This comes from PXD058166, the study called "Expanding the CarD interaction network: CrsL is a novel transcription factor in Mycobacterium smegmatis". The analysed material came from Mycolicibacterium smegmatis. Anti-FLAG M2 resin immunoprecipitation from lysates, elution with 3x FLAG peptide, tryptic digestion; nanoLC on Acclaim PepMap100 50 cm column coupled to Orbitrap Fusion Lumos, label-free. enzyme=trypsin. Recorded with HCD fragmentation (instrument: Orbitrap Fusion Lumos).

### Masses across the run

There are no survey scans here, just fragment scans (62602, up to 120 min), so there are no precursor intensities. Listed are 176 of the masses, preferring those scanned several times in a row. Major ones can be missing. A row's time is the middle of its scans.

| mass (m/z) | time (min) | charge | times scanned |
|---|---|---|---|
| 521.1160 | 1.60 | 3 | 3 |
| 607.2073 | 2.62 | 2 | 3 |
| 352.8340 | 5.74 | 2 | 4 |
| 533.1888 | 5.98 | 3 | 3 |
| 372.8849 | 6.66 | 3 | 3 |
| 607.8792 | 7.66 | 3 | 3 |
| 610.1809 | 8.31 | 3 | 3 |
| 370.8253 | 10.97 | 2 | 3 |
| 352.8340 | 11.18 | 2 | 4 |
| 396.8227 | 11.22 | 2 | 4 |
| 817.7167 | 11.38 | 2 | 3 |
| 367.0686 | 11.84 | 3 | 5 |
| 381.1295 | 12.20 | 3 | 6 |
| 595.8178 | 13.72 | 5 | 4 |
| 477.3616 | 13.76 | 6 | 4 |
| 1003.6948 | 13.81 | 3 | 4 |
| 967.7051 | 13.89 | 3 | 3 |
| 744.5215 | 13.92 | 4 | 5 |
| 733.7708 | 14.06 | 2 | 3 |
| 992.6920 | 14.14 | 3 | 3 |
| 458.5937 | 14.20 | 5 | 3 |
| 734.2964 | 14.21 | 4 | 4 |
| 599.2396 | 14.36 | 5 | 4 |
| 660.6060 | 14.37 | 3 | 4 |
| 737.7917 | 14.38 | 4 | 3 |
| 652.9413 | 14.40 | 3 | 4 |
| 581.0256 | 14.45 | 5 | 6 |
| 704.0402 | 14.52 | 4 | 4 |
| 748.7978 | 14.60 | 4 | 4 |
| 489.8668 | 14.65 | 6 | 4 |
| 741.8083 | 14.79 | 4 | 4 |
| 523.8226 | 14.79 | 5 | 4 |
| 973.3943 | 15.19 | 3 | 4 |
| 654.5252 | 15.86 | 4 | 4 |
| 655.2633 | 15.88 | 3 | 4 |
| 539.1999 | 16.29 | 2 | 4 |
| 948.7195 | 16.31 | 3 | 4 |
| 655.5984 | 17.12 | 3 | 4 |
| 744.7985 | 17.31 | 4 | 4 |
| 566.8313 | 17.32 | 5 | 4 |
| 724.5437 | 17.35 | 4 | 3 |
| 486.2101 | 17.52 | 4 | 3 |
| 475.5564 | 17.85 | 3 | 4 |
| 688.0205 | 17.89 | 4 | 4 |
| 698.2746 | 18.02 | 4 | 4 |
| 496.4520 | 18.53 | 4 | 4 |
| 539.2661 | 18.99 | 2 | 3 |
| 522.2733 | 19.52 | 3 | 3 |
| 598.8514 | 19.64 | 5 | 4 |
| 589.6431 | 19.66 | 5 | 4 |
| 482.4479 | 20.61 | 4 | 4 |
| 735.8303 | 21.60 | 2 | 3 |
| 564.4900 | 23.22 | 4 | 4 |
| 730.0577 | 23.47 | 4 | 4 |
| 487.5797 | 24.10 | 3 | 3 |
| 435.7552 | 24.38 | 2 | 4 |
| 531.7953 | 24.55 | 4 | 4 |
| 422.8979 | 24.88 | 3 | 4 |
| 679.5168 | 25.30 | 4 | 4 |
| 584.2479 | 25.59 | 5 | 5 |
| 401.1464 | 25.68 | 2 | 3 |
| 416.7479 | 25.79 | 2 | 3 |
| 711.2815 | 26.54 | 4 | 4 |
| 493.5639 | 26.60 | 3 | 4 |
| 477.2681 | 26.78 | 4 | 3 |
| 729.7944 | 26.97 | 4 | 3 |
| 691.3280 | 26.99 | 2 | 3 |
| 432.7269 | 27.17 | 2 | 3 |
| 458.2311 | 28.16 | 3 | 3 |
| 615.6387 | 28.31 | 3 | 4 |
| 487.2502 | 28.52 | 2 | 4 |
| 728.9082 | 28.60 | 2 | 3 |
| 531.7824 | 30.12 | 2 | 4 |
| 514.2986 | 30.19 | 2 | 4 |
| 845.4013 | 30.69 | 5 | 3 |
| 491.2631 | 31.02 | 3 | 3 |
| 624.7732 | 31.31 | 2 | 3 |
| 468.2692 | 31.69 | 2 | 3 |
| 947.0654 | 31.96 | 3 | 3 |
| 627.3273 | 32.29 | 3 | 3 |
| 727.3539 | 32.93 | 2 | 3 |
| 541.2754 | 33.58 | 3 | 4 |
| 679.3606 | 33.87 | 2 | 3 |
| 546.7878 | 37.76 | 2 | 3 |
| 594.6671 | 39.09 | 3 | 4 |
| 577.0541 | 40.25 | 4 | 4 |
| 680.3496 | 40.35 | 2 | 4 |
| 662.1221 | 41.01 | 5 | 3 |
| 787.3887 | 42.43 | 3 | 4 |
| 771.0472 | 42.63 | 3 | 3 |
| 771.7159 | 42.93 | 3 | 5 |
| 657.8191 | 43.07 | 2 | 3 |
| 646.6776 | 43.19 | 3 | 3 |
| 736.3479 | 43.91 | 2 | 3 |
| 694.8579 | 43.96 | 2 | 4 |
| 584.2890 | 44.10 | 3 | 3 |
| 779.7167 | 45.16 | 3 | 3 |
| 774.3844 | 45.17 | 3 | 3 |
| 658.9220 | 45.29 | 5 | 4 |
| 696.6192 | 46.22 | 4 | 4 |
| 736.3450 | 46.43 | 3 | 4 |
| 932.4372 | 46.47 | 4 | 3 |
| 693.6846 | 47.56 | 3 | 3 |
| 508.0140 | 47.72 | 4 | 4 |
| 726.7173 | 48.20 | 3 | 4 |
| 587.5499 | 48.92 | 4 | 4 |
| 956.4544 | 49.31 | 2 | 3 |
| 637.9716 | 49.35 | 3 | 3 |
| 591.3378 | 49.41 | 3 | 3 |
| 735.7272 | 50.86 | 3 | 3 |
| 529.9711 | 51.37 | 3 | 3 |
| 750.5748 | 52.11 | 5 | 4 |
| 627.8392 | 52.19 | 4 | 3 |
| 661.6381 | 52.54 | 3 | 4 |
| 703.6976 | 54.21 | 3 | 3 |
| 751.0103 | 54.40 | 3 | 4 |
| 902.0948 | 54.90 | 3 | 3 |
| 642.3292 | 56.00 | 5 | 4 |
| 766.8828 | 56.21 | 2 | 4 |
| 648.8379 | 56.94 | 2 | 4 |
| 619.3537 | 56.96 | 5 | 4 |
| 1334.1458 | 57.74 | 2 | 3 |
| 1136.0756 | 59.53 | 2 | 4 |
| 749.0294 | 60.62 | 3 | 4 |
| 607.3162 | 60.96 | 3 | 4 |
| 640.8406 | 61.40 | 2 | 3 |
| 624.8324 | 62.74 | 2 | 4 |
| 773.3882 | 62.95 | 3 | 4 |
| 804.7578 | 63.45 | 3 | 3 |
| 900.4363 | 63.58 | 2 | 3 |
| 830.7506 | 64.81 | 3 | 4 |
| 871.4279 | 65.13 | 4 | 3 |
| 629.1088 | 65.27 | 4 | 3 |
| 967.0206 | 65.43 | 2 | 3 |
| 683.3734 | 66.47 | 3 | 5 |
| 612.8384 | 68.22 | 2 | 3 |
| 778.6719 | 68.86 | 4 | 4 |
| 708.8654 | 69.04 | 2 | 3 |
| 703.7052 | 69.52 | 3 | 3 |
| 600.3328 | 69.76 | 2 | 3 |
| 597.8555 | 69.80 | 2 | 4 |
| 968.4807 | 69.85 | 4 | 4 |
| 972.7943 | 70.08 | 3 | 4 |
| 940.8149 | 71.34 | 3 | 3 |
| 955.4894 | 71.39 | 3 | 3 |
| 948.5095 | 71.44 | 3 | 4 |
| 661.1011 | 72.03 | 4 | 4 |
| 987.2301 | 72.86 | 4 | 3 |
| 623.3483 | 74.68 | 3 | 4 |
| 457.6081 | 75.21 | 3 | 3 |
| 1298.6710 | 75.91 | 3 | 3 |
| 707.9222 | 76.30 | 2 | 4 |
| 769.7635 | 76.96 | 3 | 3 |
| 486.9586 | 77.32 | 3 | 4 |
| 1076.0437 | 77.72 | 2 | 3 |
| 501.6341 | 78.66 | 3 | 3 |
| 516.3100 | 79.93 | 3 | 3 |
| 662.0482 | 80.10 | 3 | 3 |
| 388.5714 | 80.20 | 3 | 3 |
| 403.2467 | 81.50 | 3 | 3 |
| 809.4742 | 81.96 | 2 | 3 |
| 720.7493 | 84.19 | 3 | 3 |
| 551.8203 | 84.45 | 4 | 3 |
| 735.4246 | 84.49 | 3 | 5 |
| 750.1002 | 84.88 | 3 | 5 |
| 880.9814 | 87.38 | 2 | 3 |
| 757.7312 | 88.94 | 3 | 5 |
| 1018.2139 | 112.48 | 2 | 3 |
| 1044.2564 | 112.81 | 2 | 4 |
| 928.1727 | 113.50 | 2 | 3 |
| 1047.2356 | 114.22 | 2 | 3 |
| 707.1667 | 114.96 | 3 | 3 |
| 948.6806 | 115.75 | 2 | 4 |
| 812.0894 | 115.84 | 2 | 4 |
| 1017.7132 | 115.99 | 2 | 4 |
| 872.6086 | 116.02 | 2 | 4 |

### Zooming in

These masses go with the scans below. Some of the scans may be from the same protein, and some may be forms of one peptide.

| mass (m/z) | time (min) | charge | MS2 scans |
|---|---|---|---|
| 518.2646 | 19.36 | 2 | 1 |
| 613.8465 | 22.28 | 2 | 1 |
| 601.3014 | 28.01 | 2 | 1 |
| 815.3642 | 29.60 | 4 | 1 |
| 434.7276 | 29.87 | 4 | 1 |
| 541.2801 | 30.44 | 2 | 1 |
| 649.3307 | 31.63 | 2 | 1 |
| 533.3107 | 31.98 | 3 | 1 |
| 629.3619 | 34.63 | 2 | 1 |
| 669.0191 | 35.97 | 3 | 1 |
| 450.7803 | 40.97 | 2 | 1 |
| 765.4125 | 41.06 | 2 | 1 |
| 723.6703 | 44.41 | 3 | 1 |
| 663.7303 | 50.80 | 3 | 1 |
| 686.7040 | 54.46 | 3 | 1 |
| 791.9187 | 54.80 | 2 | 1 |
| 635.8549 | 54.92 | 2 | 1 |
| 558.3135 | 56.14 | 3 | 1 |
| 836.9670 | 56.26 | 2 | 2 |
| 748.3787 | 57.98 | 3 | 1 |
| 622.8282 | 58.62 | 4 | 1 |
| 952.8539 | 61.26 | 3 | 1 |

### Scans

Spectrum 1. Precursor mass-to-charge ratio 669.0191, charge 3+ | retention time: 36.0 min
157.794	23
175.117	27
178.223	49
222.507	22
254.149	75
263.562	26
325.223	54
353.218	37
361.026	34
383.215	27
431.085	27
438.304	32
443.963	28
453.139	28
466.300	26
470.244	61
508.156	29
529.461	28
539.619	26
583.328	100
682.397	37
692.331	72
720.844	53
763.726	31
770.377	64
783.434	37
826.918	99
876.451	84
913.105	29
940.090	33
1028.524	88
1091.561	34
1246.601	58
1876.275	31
Peptide call: GPVVLVGHSMGGMTVLSHAR (0.99)
Source protein: Alpha/beta hydrolase fold protein (MSMEI_1538, I7G4B5)
Annotated peaks: 175.117 -> y1, 254.149 -> b3, 325.223 -> a4, 353.218 -> b4, 383.215 -> y3, 438.304 -> a5, 466.300 -> b5, 470.244 -> y4, 583.328 -> y5, 682.397 -> y6, 692.331 -> y13++, 720.844 -> y14++, 770.377 -> y15++, 826.918 -> y16++, 876.451 -> y17++, 1028.524 -> y10, 1091.561 -> b12, 1246.601 -> y12

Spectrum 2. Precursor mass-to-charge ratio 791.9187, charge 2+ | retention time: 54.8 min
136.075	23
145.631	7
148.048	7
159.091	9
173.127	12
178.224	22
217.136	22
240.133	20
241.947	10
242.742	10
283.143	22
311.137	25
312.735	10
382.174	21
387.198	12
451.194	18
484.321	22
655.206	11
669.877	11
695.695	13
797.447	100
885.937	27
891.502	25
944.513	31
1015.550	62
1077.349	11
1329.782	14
Peptide call: YFASVAFPSEPLVR (0.90)
Source protein: DNA 3'-5' helicase (MSMEI_5776, I7GFW3)
Annotated peaks: 136.075 -> imm. Y, 283.143 -> a2, 311.137 -> b2, 382.174 -> b3, 451.194 -> b4-H2O, 484.321 -> y4, 797.447 -> y7, 944.513 -> y8, 1015.550 -> y9

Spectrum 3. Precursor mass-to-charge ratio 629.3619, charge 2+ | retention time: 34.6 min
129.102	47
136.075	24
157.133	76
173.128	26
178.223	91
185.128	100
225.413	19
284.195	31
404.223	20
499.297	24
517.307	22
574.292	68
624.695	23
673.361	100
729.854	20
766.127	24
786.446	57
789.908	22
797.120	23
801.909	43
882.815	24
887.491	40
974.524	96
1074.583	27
Peptide call: AIVSTIVVNEGR (0.99)
Source protein: DNA replication and repair protein RecF (recF, A0QND8)
Annotated peaks: 157.133 -> a2, 185.128 -> b2, 284.195 -> b3, 574.292 -> y5, 673.361 -> y6, 786.446 -> y7, 887.491 -> y8, 974.524 -> y9

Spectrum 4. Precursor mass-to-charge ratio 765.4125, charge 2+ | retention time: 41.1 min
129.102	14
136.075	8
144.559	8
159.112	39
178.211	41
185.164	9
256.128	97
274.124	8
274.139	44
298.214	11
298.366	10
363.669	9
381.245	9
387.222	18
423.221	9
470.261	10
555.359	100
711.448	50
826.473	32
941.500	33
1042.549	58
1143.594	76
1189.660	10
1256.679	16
Peptide call: SSVITTDDGVPLAVR (0.99)
Source protein: Alpha/beta hydrolase fold protein (MSMEI_1538, I7G4B5)
Annotated peaks: 256.128 -> b3-H2O, 274.139 -> b3, 381.245 -> VPLA internal, 387.222 -> b4, 470.261 -> b5-H2O, 555.359 -> y5, 711.448 -> y7, 826.473 -> y8, 941.500 -> y9, 1042.549 -> y10, 1143.594 -> y11, 1256.679 -> y12

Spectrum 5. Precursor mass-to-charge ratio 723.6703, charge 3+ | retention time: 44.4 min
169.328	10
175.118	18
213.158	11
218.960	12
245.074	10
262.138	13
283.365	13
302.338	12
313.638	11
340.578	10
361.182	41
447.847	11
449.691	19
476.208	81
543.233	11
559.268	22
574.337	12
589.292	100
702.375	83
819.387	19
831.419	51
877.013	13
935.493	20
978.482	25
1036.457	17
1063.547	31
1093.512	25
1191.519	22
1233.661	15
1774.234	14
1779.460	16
Peptide call: VSKEDPYAGEDFELLDADR (0.99)
Source protein: Alpha/beta hydrolase fold protein (MSMEI_1538, I7G4B5)
Annotated peaks: 175.118 -> y1, 245.074 -> ED internal, 361.182 -> y3, 476.208 -> y4, 559.268 -> b5, 589.292 -> y5, 702.375 -> y6, 819.387 -> b7, 831.419 -> y7, 978.482 -> y8, 1093.512 -> y9, 1191.519 -> b11

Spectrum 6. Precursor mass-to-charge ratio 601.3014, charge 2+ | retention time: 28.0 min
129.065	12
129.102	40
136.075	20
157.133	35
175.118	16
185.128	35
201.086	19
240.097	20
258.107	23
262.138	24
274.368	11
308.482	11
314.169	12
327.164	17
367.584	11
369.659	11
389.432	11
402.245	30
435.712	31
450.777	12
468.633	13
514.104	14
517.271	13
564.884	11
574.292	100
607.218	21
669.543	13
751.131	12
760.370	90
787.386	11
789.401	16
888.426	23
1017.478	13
Peptide call: LAEQWGDQVR (0.99)
Source protein: Alpha/beta hydrolase fold protein (MSMEI_1538, I7G4B5)
Annotated peaks: 157.133 -> a2, 175.118 -> y1, 185.128 -> b2, 201.086 -> AE internal, 240.097 -> EQ-H2O internal, 258.107 -> EQ internal, 314.169 -> b3, 402.245 -> y3, 435.712 -> y7-H2O++, 517.271 -> y4, 574.292 -> y5, 760.370 -> y6, 888.426 -> y7, 1017.478 -> y8

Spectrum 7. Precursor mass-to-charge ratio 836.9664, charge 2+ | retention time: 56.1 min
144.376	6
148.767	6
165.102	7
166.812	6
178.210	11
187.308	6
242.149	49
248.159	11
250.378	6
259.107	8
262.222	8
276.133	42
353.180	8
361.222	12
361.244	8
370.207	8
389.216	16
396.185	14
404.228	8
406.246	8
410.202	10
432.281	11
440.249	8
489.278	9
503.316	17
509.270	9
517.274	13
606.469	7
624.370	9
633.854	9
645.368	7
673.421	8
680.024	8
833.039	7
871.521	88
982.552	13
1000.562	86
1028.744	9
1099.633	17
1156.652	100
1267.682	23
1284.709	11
Peptide call: AGIFQGVEPTAVAALTK (0.99)
Source protein: CRP-like cAMP-activated global transcriptional regulator (MSMEI_6029, I7GFH6)
Annotated peaks: 242.149 -> b3, 248.159 -> y2, 276.133 -> FQ internal, 361.222 -> a4, 361.244 -> y3, 389.216 -> b4, 432.281 -> y4, 440.249 -> PTAVA internal, 489.278 -> a5, 503.316 -> y5, 517.274 -> b5, 633.854 -> y13-H2O++, 673.421 -> y7, 871.521 -> y9, 982.552 -> y10-H2O, 1000.562 -> y10, 1099.633 -> y11, 1156.652 -> y12, 1267.682 -> y13-NH3, 1284.709 -> y13

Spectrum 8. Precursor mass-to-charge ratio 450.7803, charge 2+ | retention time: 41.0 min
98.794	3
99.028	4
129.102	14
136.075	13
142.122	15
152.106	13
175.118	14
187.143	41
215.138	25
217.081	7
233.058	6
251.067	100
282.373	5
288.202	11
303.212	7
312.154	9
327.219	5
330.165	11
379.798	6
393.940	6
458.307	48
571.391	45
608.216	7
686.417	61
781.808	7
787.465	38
Peptide call: LTDLGILR (0.98)
Source protein: DNA 3'-5' helicase (MSMEI_5776, I7GFW3)
Annotated peaks: 175.118 -> y1, 187.143 -> a2, 215.138 -> b2, 217.081 -> TD internal, 288.202 -> y2, 312.154 -> b3-H2O, 330.165 -> b3, 458.307 -> y4, 571.391 -> y5, 686.417 -> y6, 787.465 -> y7

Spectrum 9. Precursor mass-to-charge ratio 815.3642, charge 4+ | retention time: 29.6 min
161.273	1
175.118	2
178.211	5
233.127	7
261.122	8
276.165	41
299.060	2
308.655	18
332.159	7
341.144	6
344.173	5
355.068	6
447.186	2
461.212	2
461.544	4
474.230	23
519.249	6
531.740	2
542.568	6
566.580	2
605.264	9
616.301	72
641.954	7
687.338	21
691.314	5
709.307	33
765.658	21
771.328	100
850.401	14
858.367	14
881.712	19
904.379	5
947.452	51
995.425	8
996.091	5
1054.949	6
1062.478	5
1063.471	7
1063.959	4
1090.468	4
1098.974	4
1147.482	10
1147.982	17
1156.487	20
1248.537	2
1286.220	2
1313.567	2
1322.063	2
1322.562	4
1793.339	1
Peptide call: no confident match

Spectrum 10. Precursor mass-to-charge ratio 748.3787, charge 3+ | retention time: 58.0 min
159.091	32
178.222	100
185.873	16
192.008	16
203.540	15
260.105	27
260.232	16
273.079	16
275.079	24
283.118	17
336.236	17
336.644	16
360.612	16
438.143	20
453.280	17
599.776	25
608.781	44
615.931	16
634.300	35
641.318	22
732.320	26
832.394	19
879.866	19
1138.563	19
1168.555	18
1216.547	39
Peptide call: ATESAEVILLPGTEDQEVWR (0.60)
Source protein: DNA 3'-5' helicase (MSMEI_5776, I7GFW3), if the peptide is right
Annotated peaks: 159.091 -> imm. W, 599.776 -> y10-H2O++, 608.781 -> y10++, 832.394 -> y6, 1216.547 -> y10

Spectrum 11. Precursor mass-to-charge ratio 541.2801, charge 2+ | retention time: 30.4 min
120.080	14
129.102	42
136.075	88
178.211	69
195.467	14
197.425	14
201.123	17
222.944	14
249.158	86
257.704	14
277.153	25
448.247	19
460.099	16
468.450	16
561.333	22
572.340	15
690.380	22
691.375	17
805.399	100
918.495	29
Peptide call: YLDELATTR (0.99)
Source protein: DNA replication and repair protein RecF (recF, A0QND8)
Annotated peaks: 136.075 -> imm. Y, 249.158 -> a2, 277.153 -> b2, 448.247 -> y4, 561.333 -> y5, 690.380 -> y6, 805.399 -> y7, 918.495 -> y8

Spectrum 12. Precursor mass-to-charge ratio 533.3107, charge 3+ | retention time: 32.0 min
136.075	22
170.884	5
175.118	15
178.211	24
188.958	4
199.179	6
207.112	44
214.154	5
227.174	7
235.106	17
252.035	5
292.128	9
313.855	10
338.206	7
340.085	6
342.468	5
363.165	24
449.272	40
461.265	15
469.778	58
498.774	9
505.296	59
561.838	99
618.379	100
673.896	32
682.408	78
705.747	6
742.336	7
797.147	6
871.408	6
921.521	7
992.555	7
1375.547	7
Peptide call: AYQLLAPASRPAAIR (0.90)
Source protein: DNA replication and repair protein RecF (recF, A0QND8)
Annotated peaks: 136.075 -> imm. Y, 175.118 -> y1, 199.179 -> LL-CO internal, 207.112 -> a2, 227.174 -> LL internal, 235.106 -> b2, 292.128 -> YQ internal, 363.165 -> b3, 461.265 -> y9-NH3++, 469.778 -> y9++, 505.296 -> y10++, 561.838 -> y11++, 618.379 -> y12++, 673.896 -> y13-NH3++, 682.408 -> y13++, 921.521 -> y9-NH3, 992.555 -> y10-NH3

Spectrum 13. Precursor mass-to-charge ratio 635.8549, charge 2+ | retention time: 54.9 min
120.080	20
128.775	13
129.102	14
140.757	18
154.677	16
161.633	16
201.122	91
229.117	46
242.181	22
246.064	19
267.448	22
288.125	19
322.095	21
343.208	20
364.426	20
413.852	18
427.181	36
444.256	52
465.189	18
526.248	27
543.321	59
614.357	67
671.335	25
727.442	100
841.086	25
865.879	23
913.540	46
Peptide call: DLESVLAVTAPR (0.99)
Source protein: Alpha/beta hydrolase fold protein (MSMEI_1538, I7G4B5)
Annotated peaks: 201.122 -> a2, 229.117 -> b2, 343.208 -> y3, 427.181 -> b4-H2O, 444.256 -> y4, 526.248 -> b5-H2O, 543.321 -> y5, 614.357 -> y6, 727.442 -> y7, 913.540 -> y9

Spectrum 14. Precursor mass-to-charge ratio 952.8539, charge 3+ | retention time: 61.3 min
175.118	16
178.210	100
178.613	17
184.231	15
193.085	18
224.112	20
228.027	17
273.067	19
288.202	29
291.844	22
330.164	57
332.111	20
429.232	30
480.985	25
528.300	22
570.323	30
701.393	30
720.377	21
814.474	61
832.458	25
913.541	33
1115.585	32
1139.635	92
Peptide call: SELVVVGGAGHLVQLEEPEVINDALIR (0.90)
Source protein: Alpha/beta hydrolase fold protein (MSMEI_1538, I7G4B5)
Annotated peaks: 175.118 -> y1, 288.202 -> y2, 330.164 -> b3, 429.232 -> b4, 528.300 -> b5, 570.323 -> y10++, 701.393 -> y6, 814.474 -> y7, 913.541 -> y8, 1115.585 -> y21++, 1139.635 -> y10

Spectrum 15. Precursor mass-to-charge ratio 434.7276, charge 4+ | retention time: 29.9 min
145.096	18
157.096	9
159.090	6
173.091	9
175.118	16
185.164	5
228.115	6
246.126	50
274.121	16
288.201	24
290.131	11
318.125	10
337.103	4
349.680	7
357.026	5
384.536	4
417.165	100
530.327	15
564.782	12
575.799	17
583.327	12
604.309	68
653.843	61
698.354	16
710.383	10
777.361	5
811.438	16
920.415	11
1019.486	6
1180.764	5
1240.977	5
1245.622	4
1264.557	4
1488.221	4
Peptide call: GVC(cam)LVGPHRDDLELR (0.99)
Source protein: DNA replication and repair protein RecF (recF, A0QND8)
Annotated peaks: 157.096 -> b2, 175.118 -> y1, 288.201 -> y2, 530.327 -> y4, 575.799 -> y9++, 604.309 -> y10++, 653.843 -> y11++, 710.383 -> y12++

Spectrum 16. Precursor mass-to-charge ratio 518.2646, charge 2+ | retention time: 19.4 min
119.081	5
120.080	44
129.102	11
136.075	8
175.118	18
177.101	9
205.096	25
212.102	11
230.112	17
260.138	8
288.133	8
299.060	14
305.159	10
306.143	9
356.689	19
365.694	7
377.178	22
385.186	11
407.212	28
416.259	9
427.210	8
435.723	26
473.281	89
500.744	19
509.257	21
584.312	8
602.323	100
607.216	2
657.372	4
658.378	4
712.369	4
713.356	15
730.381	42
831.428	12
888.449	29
Peptide call: FGTQEGGALR (0.99)
Source protein: CRP-like cAMP-activated global transcriptional regulator (MSMEI_6029, I7GFH6)
Annotated peaks: 120.080 -> imm. F, 175.118 -> y1, 177.101 -> a2, 205.096 -> b2, 212.102 -> TQ-H2O internal, 230.112 -> TQ internal, 288.133 -> b3-H2O, 306.143 -> b3, 356.689 -> y7-H2O++, 365.694 -> y7++, 407.212 -> y8-H2O++, 416.259 -> y4, 435.723 -> y9-H2O++, 473.281 -> y5, 509.257 -> p-H2O++, 584.312 -> y6-H2O, 602.323 -> y6, 712.369 -> y7-H2O, 713.356 -> y7-NH3, 730.381 -> y7, 831.428 -> y8, 888.449 -> y9

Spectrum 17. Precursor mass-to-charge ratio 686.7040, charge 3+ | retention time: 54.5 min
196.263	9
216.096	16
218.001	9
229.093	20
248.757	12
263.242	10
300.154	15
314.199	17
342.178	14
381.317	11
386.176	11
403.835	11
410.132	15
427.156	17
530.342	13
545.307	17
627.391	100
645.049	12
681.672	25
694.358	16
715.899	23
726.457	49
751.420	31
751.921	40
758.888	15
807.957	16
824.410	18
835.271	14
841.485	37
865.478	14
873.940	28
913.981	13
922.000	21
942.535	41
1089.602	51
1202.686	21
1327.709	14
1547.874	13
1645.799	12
Peptide call: TNNNLADLIFTDVPGRVAK (0.99)
Source protein: CRP-like cAMP-activated global transcriptional regulator (MSMEI_6029, I7GFH6)
Annotated peaks: 216.096 -> b2, 229.093 -> NN internal, 300.154 -> LAD internal, 314.199 -> y6++, 342.178 -> NNL internal, 427.156 -> b4-NH3, 530.342 -> y5, 545.307 -> y10++, 627.391 -> y6, 715.899 -> y13++, 726.457 -> y7, 751.420 -> y14++, 751.921 -> y14++ isotope, 807.957 -> y15++, 841.485 -> y8, 922.000 -> y17++, 942.535 -> y9, 1089.602 -> y10, 1202.686 -> y11

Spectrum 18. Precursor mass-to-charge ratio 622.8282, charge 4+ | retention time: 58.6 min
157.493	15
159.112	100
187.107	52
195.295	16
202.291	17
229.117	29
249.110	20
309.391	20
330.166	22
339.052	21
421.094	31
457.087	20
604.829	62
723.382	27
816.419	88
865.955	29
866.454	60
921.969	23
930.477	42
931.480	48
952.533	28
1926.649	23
Peptide call: SVIDTLEVWDGHLAAHGAALVASR (0.90)
Source protein: DNA replication and repair protein RecF (recF, A0QND8)
Annotated peaks: 159.112 -> a2, 187.107 -> b2, 229.117 -> ID internal, 330.166 -> IDT internal, 723.382 -> y15++, 816.419 -> y16++, 865.955 -> y17++, 866.454 -> y17++ isotope, 921.969 -> y18-NH3++, 930.477 -> y18++, 952.533 -> y10

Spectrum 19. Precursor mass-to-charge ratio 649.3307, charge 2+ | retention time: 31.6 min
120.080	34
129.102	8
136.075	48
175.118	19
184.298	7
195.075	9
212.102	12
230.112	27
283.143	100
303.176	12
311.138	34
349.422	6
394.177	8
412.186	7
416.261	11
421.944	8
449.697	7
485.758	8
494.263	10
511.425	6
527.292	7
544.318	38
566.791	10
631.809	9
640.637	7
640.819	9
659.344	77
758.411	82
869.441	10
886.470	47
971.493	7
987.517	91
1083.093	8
Peptide call: FYTQVDQLQR (0.99)
Source protein: Multisubunit Na+/H+ antiporter MnhE subunit-like protein (MSMEI_0825, I7F6T8)
Annotated peaks: 120.080 -> imm. F, 136.075 -> imm. Y, 175.118 -> y1, 212.102 -> TQ-H2O internal, 230.112 -> TQ internal, 283.143 -> a2, 303.176 -> y2, 311.138 -> b2, 394.177 -> b3-H2O, 412.186 -> b3, 416.261 -> y3, 494.263 -> y8++, 527.292 -> y4-NH3, 544.318 -> y4, 566.791 -> y9-H2O++, 640.819 -> p-NH3++, 659.344 -> y5, 758.411 -> y6, 869.441 -> y7-NH3, 886.470 -> y7, 987.517 -> y8

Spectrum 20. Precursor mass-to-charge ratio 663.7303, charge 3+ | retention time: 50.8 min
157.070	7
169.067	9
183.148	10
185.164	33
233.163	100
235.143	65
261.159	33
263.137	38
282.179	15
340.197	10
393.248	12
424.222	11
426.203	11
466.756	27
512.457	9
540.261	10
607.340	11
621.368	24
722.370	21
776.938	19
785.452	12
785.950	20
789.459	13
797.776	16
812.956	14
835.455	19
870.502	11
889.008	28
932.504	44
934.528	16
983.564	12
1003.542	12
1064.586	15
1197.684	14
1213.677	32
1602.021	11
Peptide call: LVGAAPVIAVDIKPEVLER (0.60)
Source protein: Dehydrogenase (MSMEG_5287, A0R2Z4), if the peptide is right
Annotated peaks: 185.164 -> a2, 789.459 -> y14++, 870.502 -> y7, 889.008 -> y17++, 1197.684 -> y10
Further peaks fit a co-eluting peptide: FLYVYVNKAPNKPLAPLEAEFVK (4+, m/z 663.37): 261.159 -> b2, 393.248 -> y3, 424.222 -> b3, 722.370 -> y6, 835.455 -> y7, 932.504 -> y8, 1003.542 -> y9, 1213.677 -> y11

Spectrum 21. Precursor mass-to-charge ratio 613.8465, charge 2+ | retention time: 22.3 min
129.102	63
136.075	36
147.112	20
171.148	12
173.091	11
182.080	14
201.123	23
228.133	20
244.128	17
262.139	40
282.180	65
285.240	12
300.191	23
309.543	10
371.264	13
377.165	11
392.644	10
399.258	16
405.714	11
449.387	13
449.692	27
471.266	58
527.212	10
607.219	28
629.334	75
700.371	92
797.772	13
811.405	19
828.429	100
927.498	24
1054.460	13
Peptide call: LSVVQAGTPAQR (0.99)
Source protein: DNA 3'-5' helicase (MSMEI_5776, I7GFW3)
Annotated peaks: 201.123 -> b2, 228.133 -> VQ internal, 282.180 -> b3-H2O, 300.191 -> b3, 371.264 -> a4, 399.258 -> b4, 405.714 -> y8-H2O++, 471.266 -> y4, 629.334 -> y6, 700.371 -> y7, 811.405 -> y8-NH3, 828.429 -> y8, 927.498 -> y9

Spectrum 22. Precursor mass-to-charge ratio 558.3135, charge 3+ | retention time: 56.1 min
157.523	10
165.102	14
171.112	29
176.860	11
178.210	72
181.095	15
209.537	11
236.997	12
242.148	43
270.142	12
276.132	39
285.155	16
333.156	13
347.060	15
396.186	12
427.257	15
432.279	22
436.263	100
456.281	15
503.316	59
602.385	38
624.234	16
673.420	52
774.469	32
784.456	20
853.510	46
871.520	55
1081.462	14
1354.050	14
Same neutral mass as scan 7, in a different charge state and at about the same time. Recurring here: scan 7's b3, y4, y5, y7 and y9.
Peptide call: AGIFQGVEPTAVAALTK (0.90)
Source protein: CRP-like cAMP-activated global transcriptional regulator (MSMEI_6029, I7GFH6)
Annotated peaks: 171.112 -> GI internal, 242.148 -> b3, 270.142 -> PTA internal, 276.132 -> FQ internal, 285.155 -> QGV internal, 333.156 -> FQG internal, 427.257 -> y9-H2O++, 432.279 -> y4, 436.263 -> y9++, 503.316 -> y5, 602.385 -> y6, 673.420 -> y7, 774.469 -> y8, 853.510 -> y9-H2O, 871.520 -> y9

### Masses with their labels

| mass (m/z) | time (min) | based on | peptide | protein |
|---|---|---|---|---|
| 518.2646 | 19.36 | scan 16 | FGTQEGGALR | CRP-like cAMP-activated global transcriptional regulator (I7GFH6) |
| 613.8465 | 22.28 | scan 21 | LSVVQAGTPAQR | DNA 3'-5' helicase (I7GFW3) |
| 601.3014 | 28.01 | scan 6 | LAEQWGDQVR | Alpha/beta hydrolase fold protein (I7G4B5) |
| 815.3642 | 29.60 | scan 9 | no label | - |
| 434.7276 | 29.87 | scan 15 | GVC(cam)LVGPHRDDLELR | recF |
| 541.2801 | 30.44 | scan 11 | YLDELATTR | recF |
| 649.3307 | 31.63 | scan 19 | FYTQVDQLQR | Multisubunit Na+/H+ antiporter MnhE subunit-like protein (I7F6T8) |
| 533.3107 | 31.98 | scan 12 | AYQLLAPASRPAAIR | recF |
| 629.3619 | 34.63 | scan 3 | AIVSTIVVNEGR | recF |
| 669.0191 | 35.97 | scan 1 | GPVVLVGHSMGGMTVLSHAR | Alpha/beta hydrolase fold protein (I7G4B5) |
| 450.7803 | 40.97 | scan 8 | LTDLGILR | DNA 3'-5' helicase (I7GFW3) |
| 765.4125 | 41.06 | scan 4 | SSVITTDDGVPLAVR | Alpha/beta hydrolase fold protein (I7G4B5) |
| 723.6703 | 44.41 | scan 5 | VSKEDPYAGEDFELLDADR | Alpha/beta hydrolase fold protein (I7G4B5) |
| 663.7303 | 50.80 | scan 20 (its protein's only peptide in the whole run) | LVGAAPVIAVDIKPEVLER (uncertain) | Dehydrogenase (A0R2Z4), if the peptide is right (rests on one peptide) |
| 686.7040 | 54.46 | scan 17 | TNNNLADLIFTDVPGRVAK | CRP-like cAMP-activated global transcriptional regulator (I7GFH6) |
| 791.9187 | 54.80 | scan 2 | YFASVAFPSEPLVR | DNA 3'-5' helicase (I7GFW3) |
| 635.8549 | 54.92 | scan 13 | DLESVLAVTAPR | Alpha/beta hydrolase fold protein (I7G4B5) |
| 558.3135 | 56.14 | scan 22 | AGIFQGVEPTAVAALTK | CRP-like cAMP-activated global transcriptional regulator (I7GFH6) |
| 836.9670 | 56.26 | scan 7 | AGIFQGVEPTAVAALTK | CRP-like cAMP-activated global transcriptional regulator (I7GFH6) |
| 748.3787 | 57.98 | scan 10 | ATESAEVILLPGTEDQEVWR (uncertain) | DNA 3'-5' helicase (I7GFW3), if the peptide is right |
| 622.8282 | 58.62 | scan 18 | SVIDTLEVWDGHLAAHGAALVASR | recF |
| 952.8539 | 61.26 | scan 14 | SELVVVGGAGHLVQLEEPEVINDALIR | Alpha/beta hydrolase fold protein (I7G4B5) |

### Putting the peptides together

- Scans 1, 4, 5, 6, 13 and 14: 6 peptides of Alpha/beta hydrolase fold protein (MSMEI_1538, I7G4B5). These scans cover residues 32-65, 96-105, 133-164 and 310-336 of its 361 residues.
- Scans 2, 8 and 21: 3 peptides of DNA 3'-5' helicase (MSMEI_5776, I7GFW3). These scans cover residues 220-231, 357-370 and 612-619 of its 691 residues. Scan 10 may belong here too.
- Scans 3, 11, 12, 15 and 18: 5 peptides of DNA replication and repair protein RecF (recF, A0QND8). These scans cover residues 68-79, 135-143, 178-201, 215-229 and 268-282 of its 384 residues.
- Scans 7, 16, 17 and 22: 3 peptides of CRP-like cAMP-activated global transcriptional regulator (MSMEI_6029, I7GFH6). These scans cover residues 8-24, 134-152 and 161-170 of its 224 residues.